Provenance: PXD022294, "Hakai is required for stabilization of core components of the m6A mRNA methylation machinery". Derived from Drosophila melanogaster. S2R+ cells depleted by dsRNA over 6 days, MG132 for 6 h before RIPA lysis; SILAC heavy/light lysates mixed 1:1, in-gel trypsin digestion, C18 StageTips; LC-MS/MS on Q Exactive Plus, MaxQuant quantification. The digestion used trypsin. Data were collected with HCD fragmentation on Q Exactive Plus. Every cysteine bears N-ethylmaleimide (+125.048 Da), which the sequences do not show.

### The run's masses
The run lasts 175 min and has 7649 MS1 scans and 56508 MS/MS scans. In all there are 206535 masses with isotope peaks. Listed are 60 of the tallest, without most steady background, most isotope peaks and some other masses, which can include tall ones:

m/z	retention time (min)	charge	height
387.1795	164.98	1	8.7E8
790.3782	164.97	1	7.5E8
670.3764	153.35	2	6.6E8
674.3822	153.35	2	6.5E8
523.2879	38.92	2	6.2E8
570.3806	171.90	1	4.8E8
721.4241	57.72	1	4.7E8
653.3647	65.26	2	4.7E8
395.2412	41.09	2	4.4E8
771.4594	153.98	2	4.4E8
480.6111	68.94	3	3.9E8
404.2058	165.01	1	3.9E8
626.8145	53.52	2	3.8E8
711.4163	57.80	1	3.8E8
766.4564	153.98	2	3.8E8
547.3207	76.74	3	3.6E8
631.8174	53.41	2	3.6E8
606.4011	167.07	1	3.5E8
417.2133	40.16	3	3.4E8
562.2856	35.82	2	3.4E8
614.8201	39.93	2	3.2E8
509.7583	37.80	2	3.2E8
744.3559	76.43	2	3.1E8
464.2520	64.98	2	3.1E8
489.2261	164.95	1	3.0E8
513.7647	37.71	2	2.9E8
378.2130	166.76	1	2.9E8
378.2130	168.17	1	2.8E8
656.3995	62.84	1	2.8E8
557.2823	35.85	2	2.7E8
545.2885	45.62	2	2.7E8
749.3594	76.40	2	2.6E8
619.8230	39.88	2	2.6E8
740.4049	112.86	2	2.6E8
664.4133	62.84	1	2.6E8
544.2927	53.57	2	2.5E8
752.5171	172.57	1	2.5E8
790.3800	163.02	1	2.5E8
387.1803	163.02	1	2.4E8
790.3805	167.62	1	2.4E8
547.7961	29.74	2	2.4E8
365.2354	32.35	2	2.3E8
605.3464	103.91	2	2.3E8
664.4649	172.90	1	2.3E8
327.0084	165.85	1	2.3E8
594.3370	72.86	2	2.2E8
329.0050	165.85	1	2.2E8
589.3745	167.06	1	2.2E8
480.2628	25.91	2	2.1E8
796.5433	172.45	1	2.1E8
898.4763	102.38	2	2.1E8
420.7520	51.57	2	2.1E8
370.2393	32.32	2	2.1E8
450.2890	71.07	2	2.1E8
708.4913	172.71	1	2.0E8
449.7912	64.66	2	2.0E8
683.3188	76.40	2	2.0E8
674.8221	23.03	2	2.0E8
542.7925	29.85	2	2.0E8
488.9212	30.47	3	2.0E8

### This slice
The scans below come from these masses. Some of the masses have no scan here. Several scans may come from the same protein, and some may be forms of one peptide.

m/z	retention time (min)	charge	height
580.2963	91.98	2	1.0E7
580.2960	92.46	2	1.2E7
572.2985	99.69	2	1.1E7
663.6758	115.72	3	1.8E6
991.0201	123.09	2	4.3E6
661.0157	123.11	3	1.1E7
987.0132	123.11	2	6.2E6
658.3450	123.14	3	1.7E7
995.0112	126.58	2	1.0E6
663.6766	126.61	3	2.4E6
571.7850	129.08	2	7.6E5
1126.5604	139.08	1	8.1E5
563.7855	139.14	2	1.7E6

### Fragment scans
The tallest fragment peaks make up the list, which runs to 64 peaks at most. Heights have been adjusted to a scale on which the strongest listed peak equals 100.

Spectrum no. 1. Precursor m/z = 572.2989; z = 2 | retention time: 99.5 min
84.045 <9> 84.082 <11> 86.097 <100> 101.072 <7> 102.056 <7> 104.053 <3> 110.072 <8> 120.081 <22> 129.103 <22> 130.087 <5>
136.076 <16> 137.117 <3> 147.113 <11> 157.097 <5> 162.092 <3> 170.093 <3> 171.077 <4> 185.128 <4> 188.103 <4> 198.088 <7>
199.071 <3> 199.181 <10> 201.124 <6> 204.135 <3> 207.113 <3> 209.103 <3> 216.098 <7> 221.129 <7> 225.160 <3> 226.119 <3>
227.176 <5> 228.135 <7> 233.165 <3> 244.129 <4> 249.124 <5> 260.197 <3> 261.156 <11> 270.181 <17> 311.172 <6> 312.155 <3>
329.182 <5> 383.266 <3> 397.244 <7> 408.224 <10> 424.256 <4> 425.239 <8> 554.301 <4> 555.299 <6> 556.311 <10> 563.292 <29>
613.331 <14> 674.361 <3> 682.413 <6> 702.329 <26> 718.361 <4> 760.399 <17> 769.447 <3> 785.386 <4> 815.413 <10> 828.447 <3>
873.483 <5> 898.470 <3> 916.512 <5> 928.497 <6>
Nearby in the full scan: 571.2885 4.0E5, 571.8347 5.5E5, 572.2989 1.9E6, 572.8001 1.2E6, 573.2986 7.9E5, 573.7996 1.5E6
Matches:
1. QSLIMYFNK (prob. 0.99)
Marked peaks: 147.11 y1; 261.16 y2; 408.22 y3; 702.33 y5; 815.41 y6; 928.50 y7; 216.10 b2; 329.18 b3; 129.10 y1-H2O; 130.09 y1-NH3; 244.13 y2-NH3; 198.09 b2-H2O; 199.07 b2-NH3; 311.17 b3-H2O; 312.16 b3-NH3; 424.26 b4-H2O; 425.24 b4-NH3; 555.30 b5-H2O; 718.36 b6-H2O; 101.07 a1; 188.10 a2; 563.29 parent-H2O++; 199.18 internal-LI-CO; 201.12 internal-SL; 227.18 internal-LI; 84.05 imm. Q-NH3; 84.08 imm. K-NH3; 86.10 imm. L/I; 104.05 imm. M; 120.08 imm. F; 136.08 imm. Y

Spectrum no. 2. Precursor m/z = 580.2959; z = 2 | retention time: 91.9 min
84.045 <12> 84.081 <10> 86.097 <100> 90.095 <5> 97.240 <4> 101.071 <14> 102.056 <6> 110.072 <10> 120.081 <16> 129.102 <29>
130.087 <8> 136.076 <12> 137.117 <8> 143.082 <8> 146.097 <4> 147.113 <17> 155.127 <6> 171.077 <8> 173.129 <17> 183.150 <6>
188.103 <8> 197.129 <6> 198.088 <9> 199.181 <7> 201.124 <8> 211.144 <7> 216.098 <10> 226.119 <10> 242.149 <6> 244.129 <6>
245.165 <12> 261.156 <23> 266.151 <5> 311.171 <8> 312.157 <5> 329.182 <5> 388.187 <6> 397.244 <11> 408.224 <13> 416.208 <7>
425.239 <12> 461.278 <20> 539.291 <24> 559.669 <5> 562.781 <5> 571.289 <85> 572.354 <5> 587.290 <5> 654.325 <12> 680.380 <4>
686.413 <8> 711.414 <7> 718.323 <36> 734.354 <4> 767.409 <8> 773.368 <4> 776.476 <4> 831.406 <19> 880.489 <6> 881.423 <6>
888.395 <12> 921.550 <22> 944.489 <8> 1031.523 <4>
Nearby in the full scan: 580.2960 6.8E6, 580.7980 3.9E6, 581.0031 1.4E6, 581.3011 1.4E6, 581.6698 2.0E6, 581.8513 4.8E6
Against scan 1, this peptide measures about 15.99 Da heavier. The peaks in common include that scan's b2, b3, y1, y2 and y3. Shifted by that mass: that scan's y5 to 718.32, y6 to 831.41, y7 to 944.49.
Matches:
1. QSLIM[Oxidation]YFNK (prob. 0.99)
Marked peaks: 147.11 y1; 261.16 y2; 408.22 y3; 571.29 y4; 718.32 y5; 831.41 y6; 416.21 y6++; 944.49 y7; 1031.52 y8; 216.10 b2; 329.18 b3; 129.10 y1-H2O; 130.09 y1-NH3; 244.13 y2-NH3; 654.33 y5-CH4SO; 767.41 y6-CH4SO; 880.49 y7-CH4SO; 198.09 b2-H2O; 311.17 b3-H2O; 312.16 b3-NH3; 425.24 b4-NH3; 734.35 b6-H2O; 881.42 b7-H2O; 101.07 a1; 188.10 a2; 173.13 internal-SL-CO; 201.12 internal-SL; 84.05 imm. Q-NH3; 84.08 imm. K-NH3; 86.10 imm. L/I; 120.08 imm. F; 136.08 imm. Y

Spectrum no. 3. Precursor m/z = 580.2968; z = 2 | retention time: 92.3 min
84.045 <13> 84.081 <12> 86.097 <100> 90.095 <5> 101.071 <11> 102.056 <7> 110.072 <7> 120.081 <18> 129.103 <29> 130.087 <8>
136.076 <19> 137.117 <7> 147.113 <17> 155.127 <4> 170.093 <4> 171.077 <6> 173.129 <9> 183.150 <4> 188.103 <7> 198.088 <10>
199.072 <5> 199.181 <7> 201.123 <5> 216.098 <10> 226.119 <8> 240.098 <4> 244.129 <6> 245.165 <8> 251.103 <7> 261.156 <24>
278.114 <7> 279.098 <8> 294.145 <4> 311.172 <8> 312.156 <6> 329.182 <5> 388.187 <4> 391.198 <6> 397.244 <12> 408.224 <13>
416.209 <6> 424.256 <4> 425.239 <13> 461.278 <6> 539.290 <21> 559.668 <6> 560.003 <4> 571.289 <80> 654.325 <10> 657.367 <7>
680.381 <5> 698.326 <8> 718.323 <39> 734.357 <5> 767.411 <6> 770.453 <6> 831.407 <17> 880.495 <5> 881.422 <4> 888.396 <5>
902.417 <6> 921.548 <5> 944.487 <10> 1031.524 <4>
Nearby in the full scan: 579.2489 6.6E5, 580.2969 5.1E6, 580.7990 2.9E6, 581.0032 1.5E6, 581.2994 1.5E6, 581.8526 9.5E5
Same precursor as scan 2 and at about the same time. Recurring here: scan 2's y2, y3, y4, y5, y6, y6++, y7 and y8.
Matches:
1. QSLIM[Oxidation]YFNK (prob. 0.99)
Marked peaks: 147.11 y1; 261.16 y2; 408.22 y3; 571.29 y4; 718.32 y5; 831.41 y6; 416.21 y6++; 944.49 y7; 1031.52 y8; 216.10 b2; 329.18 b3; 129.10 y1-H2O; 130.09 y1-NH3; 244.13 y2-NH3; 391.20 y3-NH3; 654.33 y5-CH4SO; 767.41 y6-CH4SO; 880.50 y7-CH4SO; 198.09 b2-H2O; 199.07 b2-NH3; 311.17 b3-H2O; 312.16 b3-NH3; 424.26 b4-H2O; 425.24 b4-NH3; 734.36 b6-H2O; 881.42 b7-H2O; 101.07 a1; 188.10 a2; 173.13 internal-SL-CO; 201.12 internal-SL; 84.05 imm. Q-NH3; 84.08 imm. K-NH3; 86.10 imm. L/I; 120.08 imm. F; 136.08 imm. Y

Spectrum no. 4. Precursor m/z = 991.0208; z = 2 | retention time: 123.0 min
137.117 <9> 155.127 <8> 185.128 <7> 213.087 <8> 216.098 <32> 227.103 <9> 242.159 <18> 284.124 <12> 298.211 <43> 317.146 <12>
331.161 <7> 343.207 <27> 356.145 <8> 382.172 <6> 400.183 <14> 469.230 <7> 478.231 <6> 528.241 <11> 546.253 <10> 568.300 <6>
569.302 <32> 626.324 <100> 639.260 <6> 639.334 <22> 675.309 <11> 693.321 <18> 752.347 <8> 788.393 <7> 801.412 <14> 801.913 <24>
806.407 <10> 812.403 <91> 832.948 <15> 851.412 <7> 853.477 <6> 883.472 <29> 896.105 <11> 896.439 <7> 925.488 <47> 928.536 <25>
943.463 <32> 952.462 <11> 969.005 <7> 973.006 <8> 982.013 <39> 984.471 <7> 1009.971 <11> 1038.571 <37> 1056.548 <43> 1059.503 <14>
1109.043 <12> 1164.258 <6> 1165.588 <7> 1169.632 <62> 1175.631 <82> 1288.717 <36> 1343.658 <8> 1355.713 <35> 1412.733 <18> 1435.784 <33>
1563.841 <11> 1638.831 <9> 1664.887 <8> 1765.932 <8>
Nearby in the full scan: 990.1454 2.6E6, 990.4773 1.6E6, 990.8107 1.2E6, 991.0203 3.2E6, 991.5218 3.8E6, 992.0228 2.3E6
Matches:
1. SQTTQFIHLIWGPETSK[Label:13C(6)15N(2)] (prob. 0.99)
Marked peaks: 155.13 y1; 242.16 y2; 343.21 y3; 569.30 y5; 626.32 y6; 812.40 y7; 925.49 y8; 1038.57 y9; 1175.63 y10; 1288.72 y11; 1435.78 y12; 1563.84 y13; 1664.89 y14; 832.95 y14++; 1765.93 y15; 883.47 y15++; 216.10 b2; 317.15 b3; 546.25 b5; 693.32 b6; 806.41 b7; 943.46 b8; 1056.55 b9; 1169.63 b10; 1355.71 b11; 1412.73 b12; 1638.83 b14; 137.12 y1-H2O; 400.18 b4-H2O; 528.24 b5-H2O; 675.31 b6-H2O; 788.39 b7-H2O; 982.01 parent-H2O++; 227.10 internal-PE; 284.12 internal-GPE; 331.16 internal-QTT; 478.23 internal-TTQF

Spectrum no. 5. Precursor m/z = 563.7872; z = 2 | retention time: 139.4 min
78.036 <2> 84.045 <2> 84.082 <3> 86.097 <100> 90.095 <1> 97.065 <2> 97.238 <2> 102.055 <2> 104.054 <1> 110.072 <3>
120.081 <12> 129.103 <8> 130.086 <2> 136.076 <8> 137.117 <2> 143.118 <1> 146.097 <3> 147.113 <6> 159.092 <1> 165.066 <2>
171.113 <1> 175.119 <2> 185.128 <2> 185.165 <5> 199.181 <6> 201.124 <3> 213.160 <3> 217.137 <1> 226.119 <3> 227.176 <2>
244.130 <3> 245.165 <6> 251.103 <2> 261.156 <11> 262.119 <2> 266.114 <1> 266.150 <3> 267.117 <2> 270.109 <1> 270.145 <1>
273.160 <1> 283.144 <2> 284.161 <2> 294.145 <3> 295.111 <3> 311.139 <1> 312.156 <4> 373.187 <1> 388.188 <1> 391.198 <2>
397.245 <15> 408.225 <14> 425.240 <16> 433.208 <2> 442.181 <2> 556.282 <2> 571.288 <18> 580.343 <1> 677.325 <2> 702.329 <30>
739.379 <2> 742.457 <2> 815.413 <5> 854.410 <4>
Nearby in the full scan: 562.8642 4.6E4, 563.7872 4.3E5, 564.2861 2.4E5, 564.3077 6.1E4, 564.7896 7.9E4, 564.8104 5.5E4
Relative to scan 1, this peptide measures about 17.02 Da lighter. The peaks in common include scan 1's y1, y2, y3, y5 and y6. Shifted by that mass: that scan's b3 to 312.16.
Matches:
1. [Gln->pyro-Glu]-QSLIMYFNK (prob. 0.99)
Marked peaks: 147.11 y1; 261.16 y2; 408.23 y3; 571.29 y4; 702.33 y5; 815.41 y6; 312.16 b3; 425.24 b4; 556.28 b5; 129.10 y1-H2O; 130.09 y1-NH3; 244.13 y2-NH3; 391.20 y3-NH3; 294.15 b3-H2O; 84.05 a1; 284.16 a3; 397.25 a4; 199.18 internal-LI-CO; 201.12 internal-SL; 227.18 internal-LI; 262.12 internal-FN; 267.12 internal-MY-CO; 283.14 internal-YF-CO; 295.11 internal-MY; 311.14 internal-YF; 442.18 internal-MYF; 84.08 imm. K-NH3; 86.10 imm. L/I; 104.05 imm. M; 120.08 imm. F; 136.08 imm. Y

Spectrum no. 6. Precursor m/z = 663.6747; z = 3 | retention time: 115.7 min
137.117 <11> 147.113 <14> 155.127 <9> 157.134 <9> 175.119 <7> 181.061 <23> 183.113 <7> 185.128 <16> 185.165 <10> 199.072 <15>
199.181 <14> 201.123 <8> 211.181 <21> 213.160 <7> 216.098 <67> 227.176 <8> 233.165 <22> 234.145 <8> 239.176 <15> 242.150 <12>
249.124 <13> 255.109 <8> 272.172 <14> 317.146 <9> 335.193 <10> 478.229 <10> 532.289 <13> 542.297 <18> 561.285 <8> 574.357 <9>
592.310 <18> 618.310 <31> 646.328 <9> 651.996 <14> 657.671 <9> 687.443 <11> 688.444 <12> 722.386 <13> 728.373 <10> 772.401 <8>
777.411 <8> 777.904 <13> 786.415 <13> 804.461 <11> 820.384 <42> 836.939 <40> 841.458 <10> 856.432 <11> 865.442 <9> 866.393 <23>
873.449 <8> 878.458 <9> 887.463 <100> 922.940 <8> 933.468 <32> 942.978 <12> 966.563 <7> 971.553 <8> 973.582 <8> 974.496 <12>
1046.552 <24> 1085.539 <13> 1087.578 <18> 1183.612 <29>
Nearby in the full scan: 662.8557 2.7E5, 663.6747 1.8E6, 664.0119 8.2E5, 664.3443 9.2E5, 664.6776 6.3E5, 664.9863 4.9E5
Against scan 4, this peptide measures about 7.98 Da heavier. Recurring here: that scan's b2 and b3. Shifted by that mass, divided by the ion's charge: scan 4's y7 to 820.38, y8 to 933.47, y9 to 1046.55, y10 to 1183.61, y14++ to 836.94.
Matches:
1. SQTTQFIHLIW[Oxidation]GPETSK (prob. 0.90)
Marked peaks: 147.11 y1; 234.15 y2; 335.19 y3; 561.29 y5; 618.31 y6; 820.38 y7; 933.47 y8; 1046.55 y9; 1183.61 y10; 592.31 y10++; 722.39 y12++; 786.42 y13++; 836.94 y14++; 887.46 y15++; 216.10 b2; 317.15 b3; 777.41 y13-H2O++; 777.90 y13-NH3++; 878.46 y15-H2O++; 942.98 y16-NH3++; 199.07 b2-NH3; 657.67 parent-H2O+++; 199.18 internal-LI-CO; 227.18 internal-LI; 478.23 internal-TTQF

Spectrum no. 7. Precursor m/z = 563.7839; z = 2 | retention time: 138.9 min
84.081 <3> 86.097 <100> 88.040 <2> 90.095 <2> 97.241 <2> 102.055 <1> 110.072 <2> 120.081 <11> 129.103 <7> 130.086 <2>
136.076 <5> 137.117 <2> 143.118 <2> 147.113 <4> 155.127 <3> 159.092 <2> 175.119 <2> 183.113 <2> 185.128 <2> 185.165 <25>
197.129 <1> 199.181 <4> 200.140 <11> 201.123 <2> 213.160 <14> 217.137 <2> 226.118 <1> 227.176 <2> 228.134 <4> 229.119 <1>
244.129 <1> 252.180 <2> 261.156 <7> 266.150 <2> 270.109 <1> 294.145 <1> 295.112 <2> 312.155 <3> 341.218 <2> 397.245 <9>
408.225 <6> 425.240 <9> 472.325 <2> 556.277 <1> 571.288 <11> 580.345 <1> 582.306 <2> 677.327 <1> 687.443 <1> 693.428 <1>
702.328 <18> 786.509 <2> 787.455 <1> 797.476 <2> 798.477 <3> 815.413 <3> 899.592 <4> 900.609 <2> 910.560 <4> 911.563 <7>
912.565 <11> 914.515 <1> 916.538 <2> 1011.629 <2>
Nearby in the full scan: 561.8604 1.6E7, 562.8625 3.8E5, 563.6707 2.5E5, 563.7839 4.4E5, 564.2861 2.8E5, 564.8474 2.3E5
Same precursor as scan 5 and at about the same time. Recurring here: scan 5's b4, b5, y1, y2, y3, y4, y5 and y6.
Matches:
1. [Gln->pyro-Glu]-QSLIMYFNK (prob. 0.99)
Marked peaks: 147.11 y1; 261.16 y2; 408.23 y3; 571.29 y4; 702.33 y5; 815.41 y6; 312.16 b3; 425.24 b4; 556.28 b5; 129.10 y1-H2O; 130.09 y1-NH3; 244.13 y2-NH3; 294.15 b3-H2O; 397.25 a4; 183.11 internal-SL-H2O; 199.18 internal-LI-CO; 201.12 internal-SL; 227.18 internal-LI; 295.11 internal-MY; 84.08 imm. K-NH3; 86.10 imm. L/I; 120.08 imm. F; 136.08 imm. Y

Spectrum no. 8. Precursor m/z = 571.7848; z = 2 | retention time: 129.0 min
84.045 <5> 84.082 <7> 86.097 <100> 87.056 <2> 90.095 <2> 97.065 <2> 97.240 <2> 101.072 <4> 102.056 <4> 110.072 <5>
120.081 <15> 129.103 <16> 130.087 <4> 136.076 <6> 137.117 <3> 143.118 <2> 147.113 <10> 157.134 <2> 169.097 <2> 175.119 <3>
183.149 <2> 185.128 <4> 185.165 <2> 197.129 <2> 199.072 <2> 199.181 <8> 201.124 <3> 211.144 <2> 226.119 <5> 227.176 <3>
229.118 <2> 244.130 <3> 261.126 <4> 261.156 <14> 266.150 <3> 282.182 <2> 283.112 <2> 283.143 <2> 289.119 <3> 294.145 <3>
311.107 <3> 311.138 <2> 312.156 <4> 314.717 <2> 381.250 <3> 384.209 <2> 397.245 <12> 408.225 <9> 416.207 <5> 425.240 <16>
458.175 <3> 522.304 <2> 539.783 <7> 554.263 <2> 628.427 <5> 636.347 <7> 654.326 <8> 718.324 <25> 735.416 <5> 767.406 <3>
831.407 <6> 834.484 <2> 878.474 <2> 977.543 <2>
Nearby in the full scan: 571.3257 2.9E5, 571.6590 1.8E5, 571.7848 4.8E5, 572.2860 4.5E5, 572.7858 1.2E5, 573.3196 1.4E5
Compared with scan 5, this peptide measures about 16.00 Da heavier. Shared peaks include that scan's b3, b4, y1, y2 and y3. Moved by the same mass: scan 5's y5 to 718.32, y6 to 831.41.
Matches:
1. [Gln->pyro-Glu]-QSLIM[Oxidation]YFNK (prob. 0.99)
Marked peaks: 147.11 y1; 261.16 y2; 408.23 y3; 718.32 y5; 831.41 y6; 416.21 y6++; 199.07 b2; 312.16 b3; 425.24 b4; 129.10 y1-H2O; 130.09 y1-NH3; 244.13 y2-NH3; 654.33 y5-CH4SO; 767.41 y6-CH4SO; 384.21 y6-CH4SO++; 294.15 b3-H2O; 554.26 b5-H2O; 84.05 a1; 397.25 a4; 539.78 parent-CH4SO++; 199.18 internal-LI-CO; 201.12 internal-SL; 227.18 internal-LI; 261.13 internal-IM[Oxidation]; 283.11 internal-M[Oxidation]Y-CO; 283.14 internal-YF-CO; 311.11 internal-M[Oxidation]Y; 311.14 internal-YF; 458.18 internal-M[Oxidation]YF; 84.08 imm. K-NH3; 86.10 imm. L/I; 87.06 imm. N; 101.07 imm. Q; 120.08 imm. F; 136.08 imm. Y
Further peaks fit a co-eluting peptide: APLVPQGSQVVNSLFR (3+, m/z 571.32): 169.10 b2; 175.12 y1; 282.18 b3; 381.25 b4; 522.30 y4; 636.35 y5; 735.42 y6; 834.48 y7; 878.47 b9; 977.54 b10

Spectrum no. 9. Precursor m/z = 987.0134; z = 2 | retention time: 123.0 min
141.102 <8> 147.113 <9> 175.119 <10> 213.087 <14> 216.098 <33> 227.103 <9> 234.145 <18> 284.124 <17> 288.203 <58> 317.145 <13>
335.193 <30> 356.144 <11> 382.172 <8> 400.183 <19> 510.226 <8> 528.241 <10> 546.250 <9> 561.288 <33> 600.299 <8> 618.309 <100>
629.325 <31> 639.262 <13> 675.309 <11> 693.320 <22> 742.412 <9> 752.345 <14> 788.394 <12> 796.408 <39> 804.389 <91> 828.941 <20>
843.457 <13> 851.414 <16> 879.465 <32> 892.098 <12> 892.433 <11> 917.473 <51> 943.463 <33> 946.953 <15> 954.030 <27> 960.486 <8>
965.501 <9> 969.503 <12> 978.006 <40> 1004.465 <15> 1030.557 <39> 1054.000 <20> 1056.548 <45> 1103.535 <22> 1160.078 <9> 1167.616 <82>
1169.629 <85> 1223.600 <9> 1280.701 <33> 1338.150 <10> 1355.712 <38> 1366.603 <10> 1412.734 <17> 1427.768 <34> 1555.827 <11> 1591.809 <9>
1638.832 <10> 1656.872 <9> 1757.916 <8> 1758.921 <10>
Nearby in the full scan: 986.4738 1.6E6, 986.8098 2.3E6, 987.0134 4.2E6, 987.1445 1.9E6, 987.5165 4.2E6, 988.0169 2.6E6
Against scan 4, this peptide measures about 8.01 Da lighter. Recurring here: scan 4's b5, b6, b8, b9, b10, b11, b12 and b14. Shifted by that mass: that scan's y1 to 147.11, y2 to 234.15, y3 to 335.19, y5 to 561.29, y6 to 618.31.
Matches:
1. SQTTQFIHLIWGPETSK (prob. 0.99)
Marked peaks: 147.11 y1; 234.15 y2; 335.19 y3; 561.29 y5; 618.31 y6; 804.39 y7; 917.47 y8; 1030.56 y9; 1167.62 y10; 1280.70 y11; 1427.77 y12; 1555.83 y13; 1656.87 y14; 828.94 y14++; 1757.92 y15; 879.47 y15++; 216.10 b2; 317.15 b3; 546.25 b5; 693.32 b6; 943.46 b8; 1056.55 b9; 1169.63 b10; 1355.71 b11; 1412.73 b12; 1638.83 b14; 600.30 y6-H2O; 400.18 b4-H2O; 528.24 b5-H2O; 675.31 b6-H2O; 788.39 b7-H2O; 978.01 parent-H2O++; 227.10 internal-PE; 1758.92 y15 iso1
Further peaks fit a co-eluting peptide: APDPEEIVVDGEDPSALNEHTLPEDLR (3+, m/z 986.47): 175.12 y1; 284.12 b3; 288.20 y2; 629.33 y5; 639.26 b6; 742.41 y6; 752.35 b7; 843.46 y7; 851.41 b8; 1223.60 y10; 1366.60 b13; 1591.81 y14

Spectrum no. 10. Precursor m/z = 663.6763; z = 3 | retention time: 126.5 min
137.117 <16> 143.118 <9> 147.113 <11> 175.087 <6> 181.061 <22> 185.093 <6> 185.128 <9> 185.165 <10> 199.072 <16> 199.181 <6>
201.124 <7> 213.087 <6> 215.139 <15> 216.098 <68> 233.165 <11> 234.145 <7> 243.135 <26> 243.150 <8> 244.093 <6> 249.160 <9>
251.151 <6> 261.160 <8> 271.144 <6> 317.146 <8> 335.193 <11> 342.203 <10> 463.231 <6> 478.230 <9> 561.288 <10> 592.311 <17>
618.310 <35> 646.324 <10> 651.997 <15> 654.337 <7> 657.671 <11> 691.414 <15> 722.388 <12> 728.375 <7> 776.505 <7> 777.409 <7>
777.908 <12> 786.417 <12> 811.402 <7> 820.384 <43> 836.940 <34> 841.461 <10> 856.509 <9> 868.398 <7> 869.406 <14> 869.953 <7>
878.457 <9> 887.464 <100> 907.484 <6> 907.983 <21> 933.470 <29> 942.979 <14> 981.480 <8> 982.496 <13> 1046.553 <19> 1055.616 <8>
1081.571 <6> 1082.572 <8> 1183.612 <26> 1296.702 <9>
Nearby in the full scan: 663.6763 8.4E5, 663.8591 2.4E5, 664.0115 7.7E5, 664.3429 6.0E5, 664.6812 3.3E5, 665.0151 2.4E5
The same precursor as scan 6, but 11 min later. The peaks in common include that scan's y8, y9, y10, y10++, y12++, y13++, y14++ and y15++.
Matches:
1. SQTTQFIHLIW[Oxidation]GPETSK (prob. 0.90)
Marked peaks: 147.11 y1; 234.15 y2; 335.19 y3; 561.29 y5; 618.31 y6; 820.38 y7; 933.47 y8; 1046.55 y9; 1183.61 y10; 592.31 y10++; 1296.70 y11; 722.39 y12++; 786.42 y13++; 836.94 y14++; 887.46 y15++; 216.10 b2; 317.15 b3; 777.41 y13-H2O++; 777.91 y13-NH3++; 878.46 y15-H2O++; 942.98 y16-NH3++; 199.07 b2-NH3; 463.23 b8-H2O++; 657.67 parent-H2O+++; 233.17 internal-FI-CO; 251.15 internal-IH; 261.16 internal-FI; 478.23 internal-TTQF

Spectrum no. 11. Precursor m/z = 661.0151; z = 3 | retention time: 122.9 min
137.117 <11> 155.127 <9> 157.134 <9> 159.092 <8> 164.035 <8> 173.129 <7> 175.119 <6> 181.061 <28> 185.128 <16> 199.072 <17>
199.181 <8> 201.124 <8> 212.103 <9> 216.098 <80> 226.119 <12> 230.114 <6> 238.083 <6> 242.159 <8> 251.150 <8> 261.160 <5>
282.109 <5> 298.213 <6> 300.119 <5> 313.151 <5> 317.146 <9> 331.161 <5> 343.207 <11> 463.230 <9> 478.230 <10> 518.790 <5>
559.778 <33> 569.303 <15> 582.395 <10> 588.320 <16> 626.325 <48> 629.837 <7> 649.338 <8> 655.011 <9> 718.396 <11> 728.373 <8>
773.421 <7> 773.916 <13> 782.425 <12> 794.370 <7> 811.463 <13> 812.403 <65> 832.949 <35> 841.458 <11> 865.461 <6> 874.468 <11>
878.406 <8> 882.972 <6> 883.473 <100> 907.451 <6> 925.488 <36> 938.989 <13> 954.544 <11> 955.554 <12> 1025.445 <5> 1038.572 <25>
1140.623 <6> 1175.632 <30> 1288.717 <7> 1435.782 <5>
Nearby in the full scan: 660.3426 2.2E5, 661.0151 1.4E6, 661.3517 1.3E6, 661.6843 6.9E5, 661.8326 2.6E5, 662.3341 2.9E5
The same neutral mass as scan 4, at another charge and at about the same time. The peaks in common include scan 4's y7, y8, y9, y10, y11, y12, y14++ and y15++.
Matches:
1. SQTTQFIHLIWGPETSK[Label:13C(6)15N(2)] (prob. 0.99)
Marked peaks: 155.13 y1; 242.16 y2; 343.21 y3; 569.30 y5; 626.33 y6; 812.40 y7; 925.49 y8; 1038.57 y9; 1175.63 y10; 588.32 y10++; 1288.72 y11; 1435.78 y12; 718.40 y12++; 782.43 y13++; 832.95 y14++; 883.47 y15++; 216.10 b2; 317.15 b3; 137.12 y1-H2O; 773.42 y13-H2O++; 773.92 y13-NH3++; 874.47 y15-H2O++; 938.99 y16-NH3++; 199.07 b2-NH3; 300.12 b3-NH3; 463.23 b8-H2O++; 655.01 parent-H2O+++; 212.10 internal-QT-H2O; 230.11 internal-QT; 251.15 internal-IH; 261.16 internal-FI; 313.15 internal-QTT-H2O; 331.16 internal-QTT; 478.23 internal-TTQF; 159.09 imm. W

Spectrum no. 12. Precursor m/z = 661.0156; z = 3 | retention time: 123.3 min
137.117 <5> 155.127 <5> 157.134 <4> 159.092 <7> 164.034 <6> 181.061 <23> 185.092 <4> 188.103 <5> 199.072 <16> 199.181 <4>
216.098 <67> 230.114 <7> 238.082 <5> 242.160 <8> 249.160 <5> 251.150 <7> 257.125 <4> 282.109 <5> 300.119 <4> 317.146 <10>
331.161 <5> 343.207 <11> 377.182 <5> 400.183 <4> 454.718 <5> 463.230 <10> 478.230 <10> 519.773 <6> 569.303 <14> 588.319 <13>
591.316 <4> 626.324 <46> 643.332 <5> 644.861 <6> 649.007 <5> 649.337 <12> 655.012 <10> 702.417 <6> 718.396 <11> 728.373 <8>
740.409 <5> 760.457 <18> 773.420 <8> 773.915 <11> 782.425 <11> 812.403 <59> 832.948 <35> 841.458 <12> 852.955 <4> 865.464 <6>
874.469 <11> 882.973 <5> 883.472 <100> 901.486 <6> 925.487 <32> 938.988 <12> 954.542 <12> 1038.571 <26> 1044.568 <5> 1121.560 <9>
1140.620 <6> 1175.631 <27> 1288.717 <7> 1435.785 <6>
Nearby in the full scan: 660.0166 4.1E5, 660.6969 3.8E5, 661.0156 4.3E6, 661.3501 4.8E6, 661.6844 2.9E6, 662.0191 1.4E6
Same precursor as scan 11 and at about the same time. Shared peaks include scan 11's y10, y10++, y11, y12, y12++, y13++, y14++ and y15++.
Matches:
1. SQTTQFIHLIWGPETSK[Label:13C(6)15N(2)] (prob. 0.99)
Marked peaks: 155.13 y1; 242.16 y2; 343.21 y3; 569.30 y5; 626.32 y6; 812.40 y7; 925.49 y8; 1038.57 y9; 1175.63 y10; 588.32 y10++; 1288.72 y11; 644.86 y11++; 1435.79 y12; 718.40 y12++; 782.43 y13++; 832.95 y14++; 883.47 y15++; 216.10 b2; 317.15 b3; 137.12 y1-H2O; 773.42 y13-H2O++; 773.92 y13-NH3++; 874.47 y15-H2O++; 938.99 y16-NH3++; 199.07 b2-NH3; 300.12 b3-NH3; 400.18 b4-H2O; 463.23 b8-H2O++; 519.77 b9-H2O++; 188.10 a2; 655.01 parent-H2O+++; 230.11 internal-QT; 251.15 internal-IH; 331.16 internal-QTT; 377.18 internal-TQF; 478.23 internal-TTQF; 159.09 imm. W

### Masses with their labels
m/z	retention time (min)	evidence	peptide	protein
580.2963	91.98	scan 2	QSLIM[Oxidation]YFNK	Lamp1
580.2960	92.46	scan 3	QSLIM[Oxidation]YFNK	Lamp1
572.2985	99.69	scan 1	QSLIMYFNK	Lamp1
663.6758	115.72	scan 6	SQTTQFIHLIW[Oxidation]GPETSK	Lamp1
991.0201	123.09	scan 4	SQTTQFIHLIWGPETSK[Label:13C(6)15N(2)]	Lamp1
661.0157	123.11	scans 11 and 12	SQTTQFIHLIWGPETSK[Label:13C(6)15N(2)]	Lamp1
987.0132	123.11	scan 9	SQTTQFIHLIWGPETSK	Lamp1
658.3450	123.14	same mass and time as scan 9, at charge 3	SQTTQFIHLIWGPETSK	Lamp1
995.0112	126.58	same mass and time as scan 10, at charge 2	SQTTQFIHLIW[Oxidation]GPETSK	Lamp1
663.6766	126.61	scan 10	SQTTQFIHLIW[Oxidation]GPETSK	Lamp1
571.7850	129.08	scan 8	[Gln->pyro-Glu]-QSLIM[Oxidation]YFNK	Lamp1
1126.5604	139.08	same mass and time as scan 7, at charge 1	[Gln->pyro-Glu]-QSLIMYFNK	Lamp1
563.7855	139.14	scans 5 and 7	[Gln->pyro-Glu]-QSLIMYFNK	Lamp1

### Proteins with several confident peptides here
- Scans 1, 2, 3, 4, 5, 6, 7, 8, 9, 10, 11 and 12: 2 peptides of Lysosome-associated membrane glycoprotein 5 (Lamp1, Q8SZP0). These scans cover residues 155-180 of its 318 residues.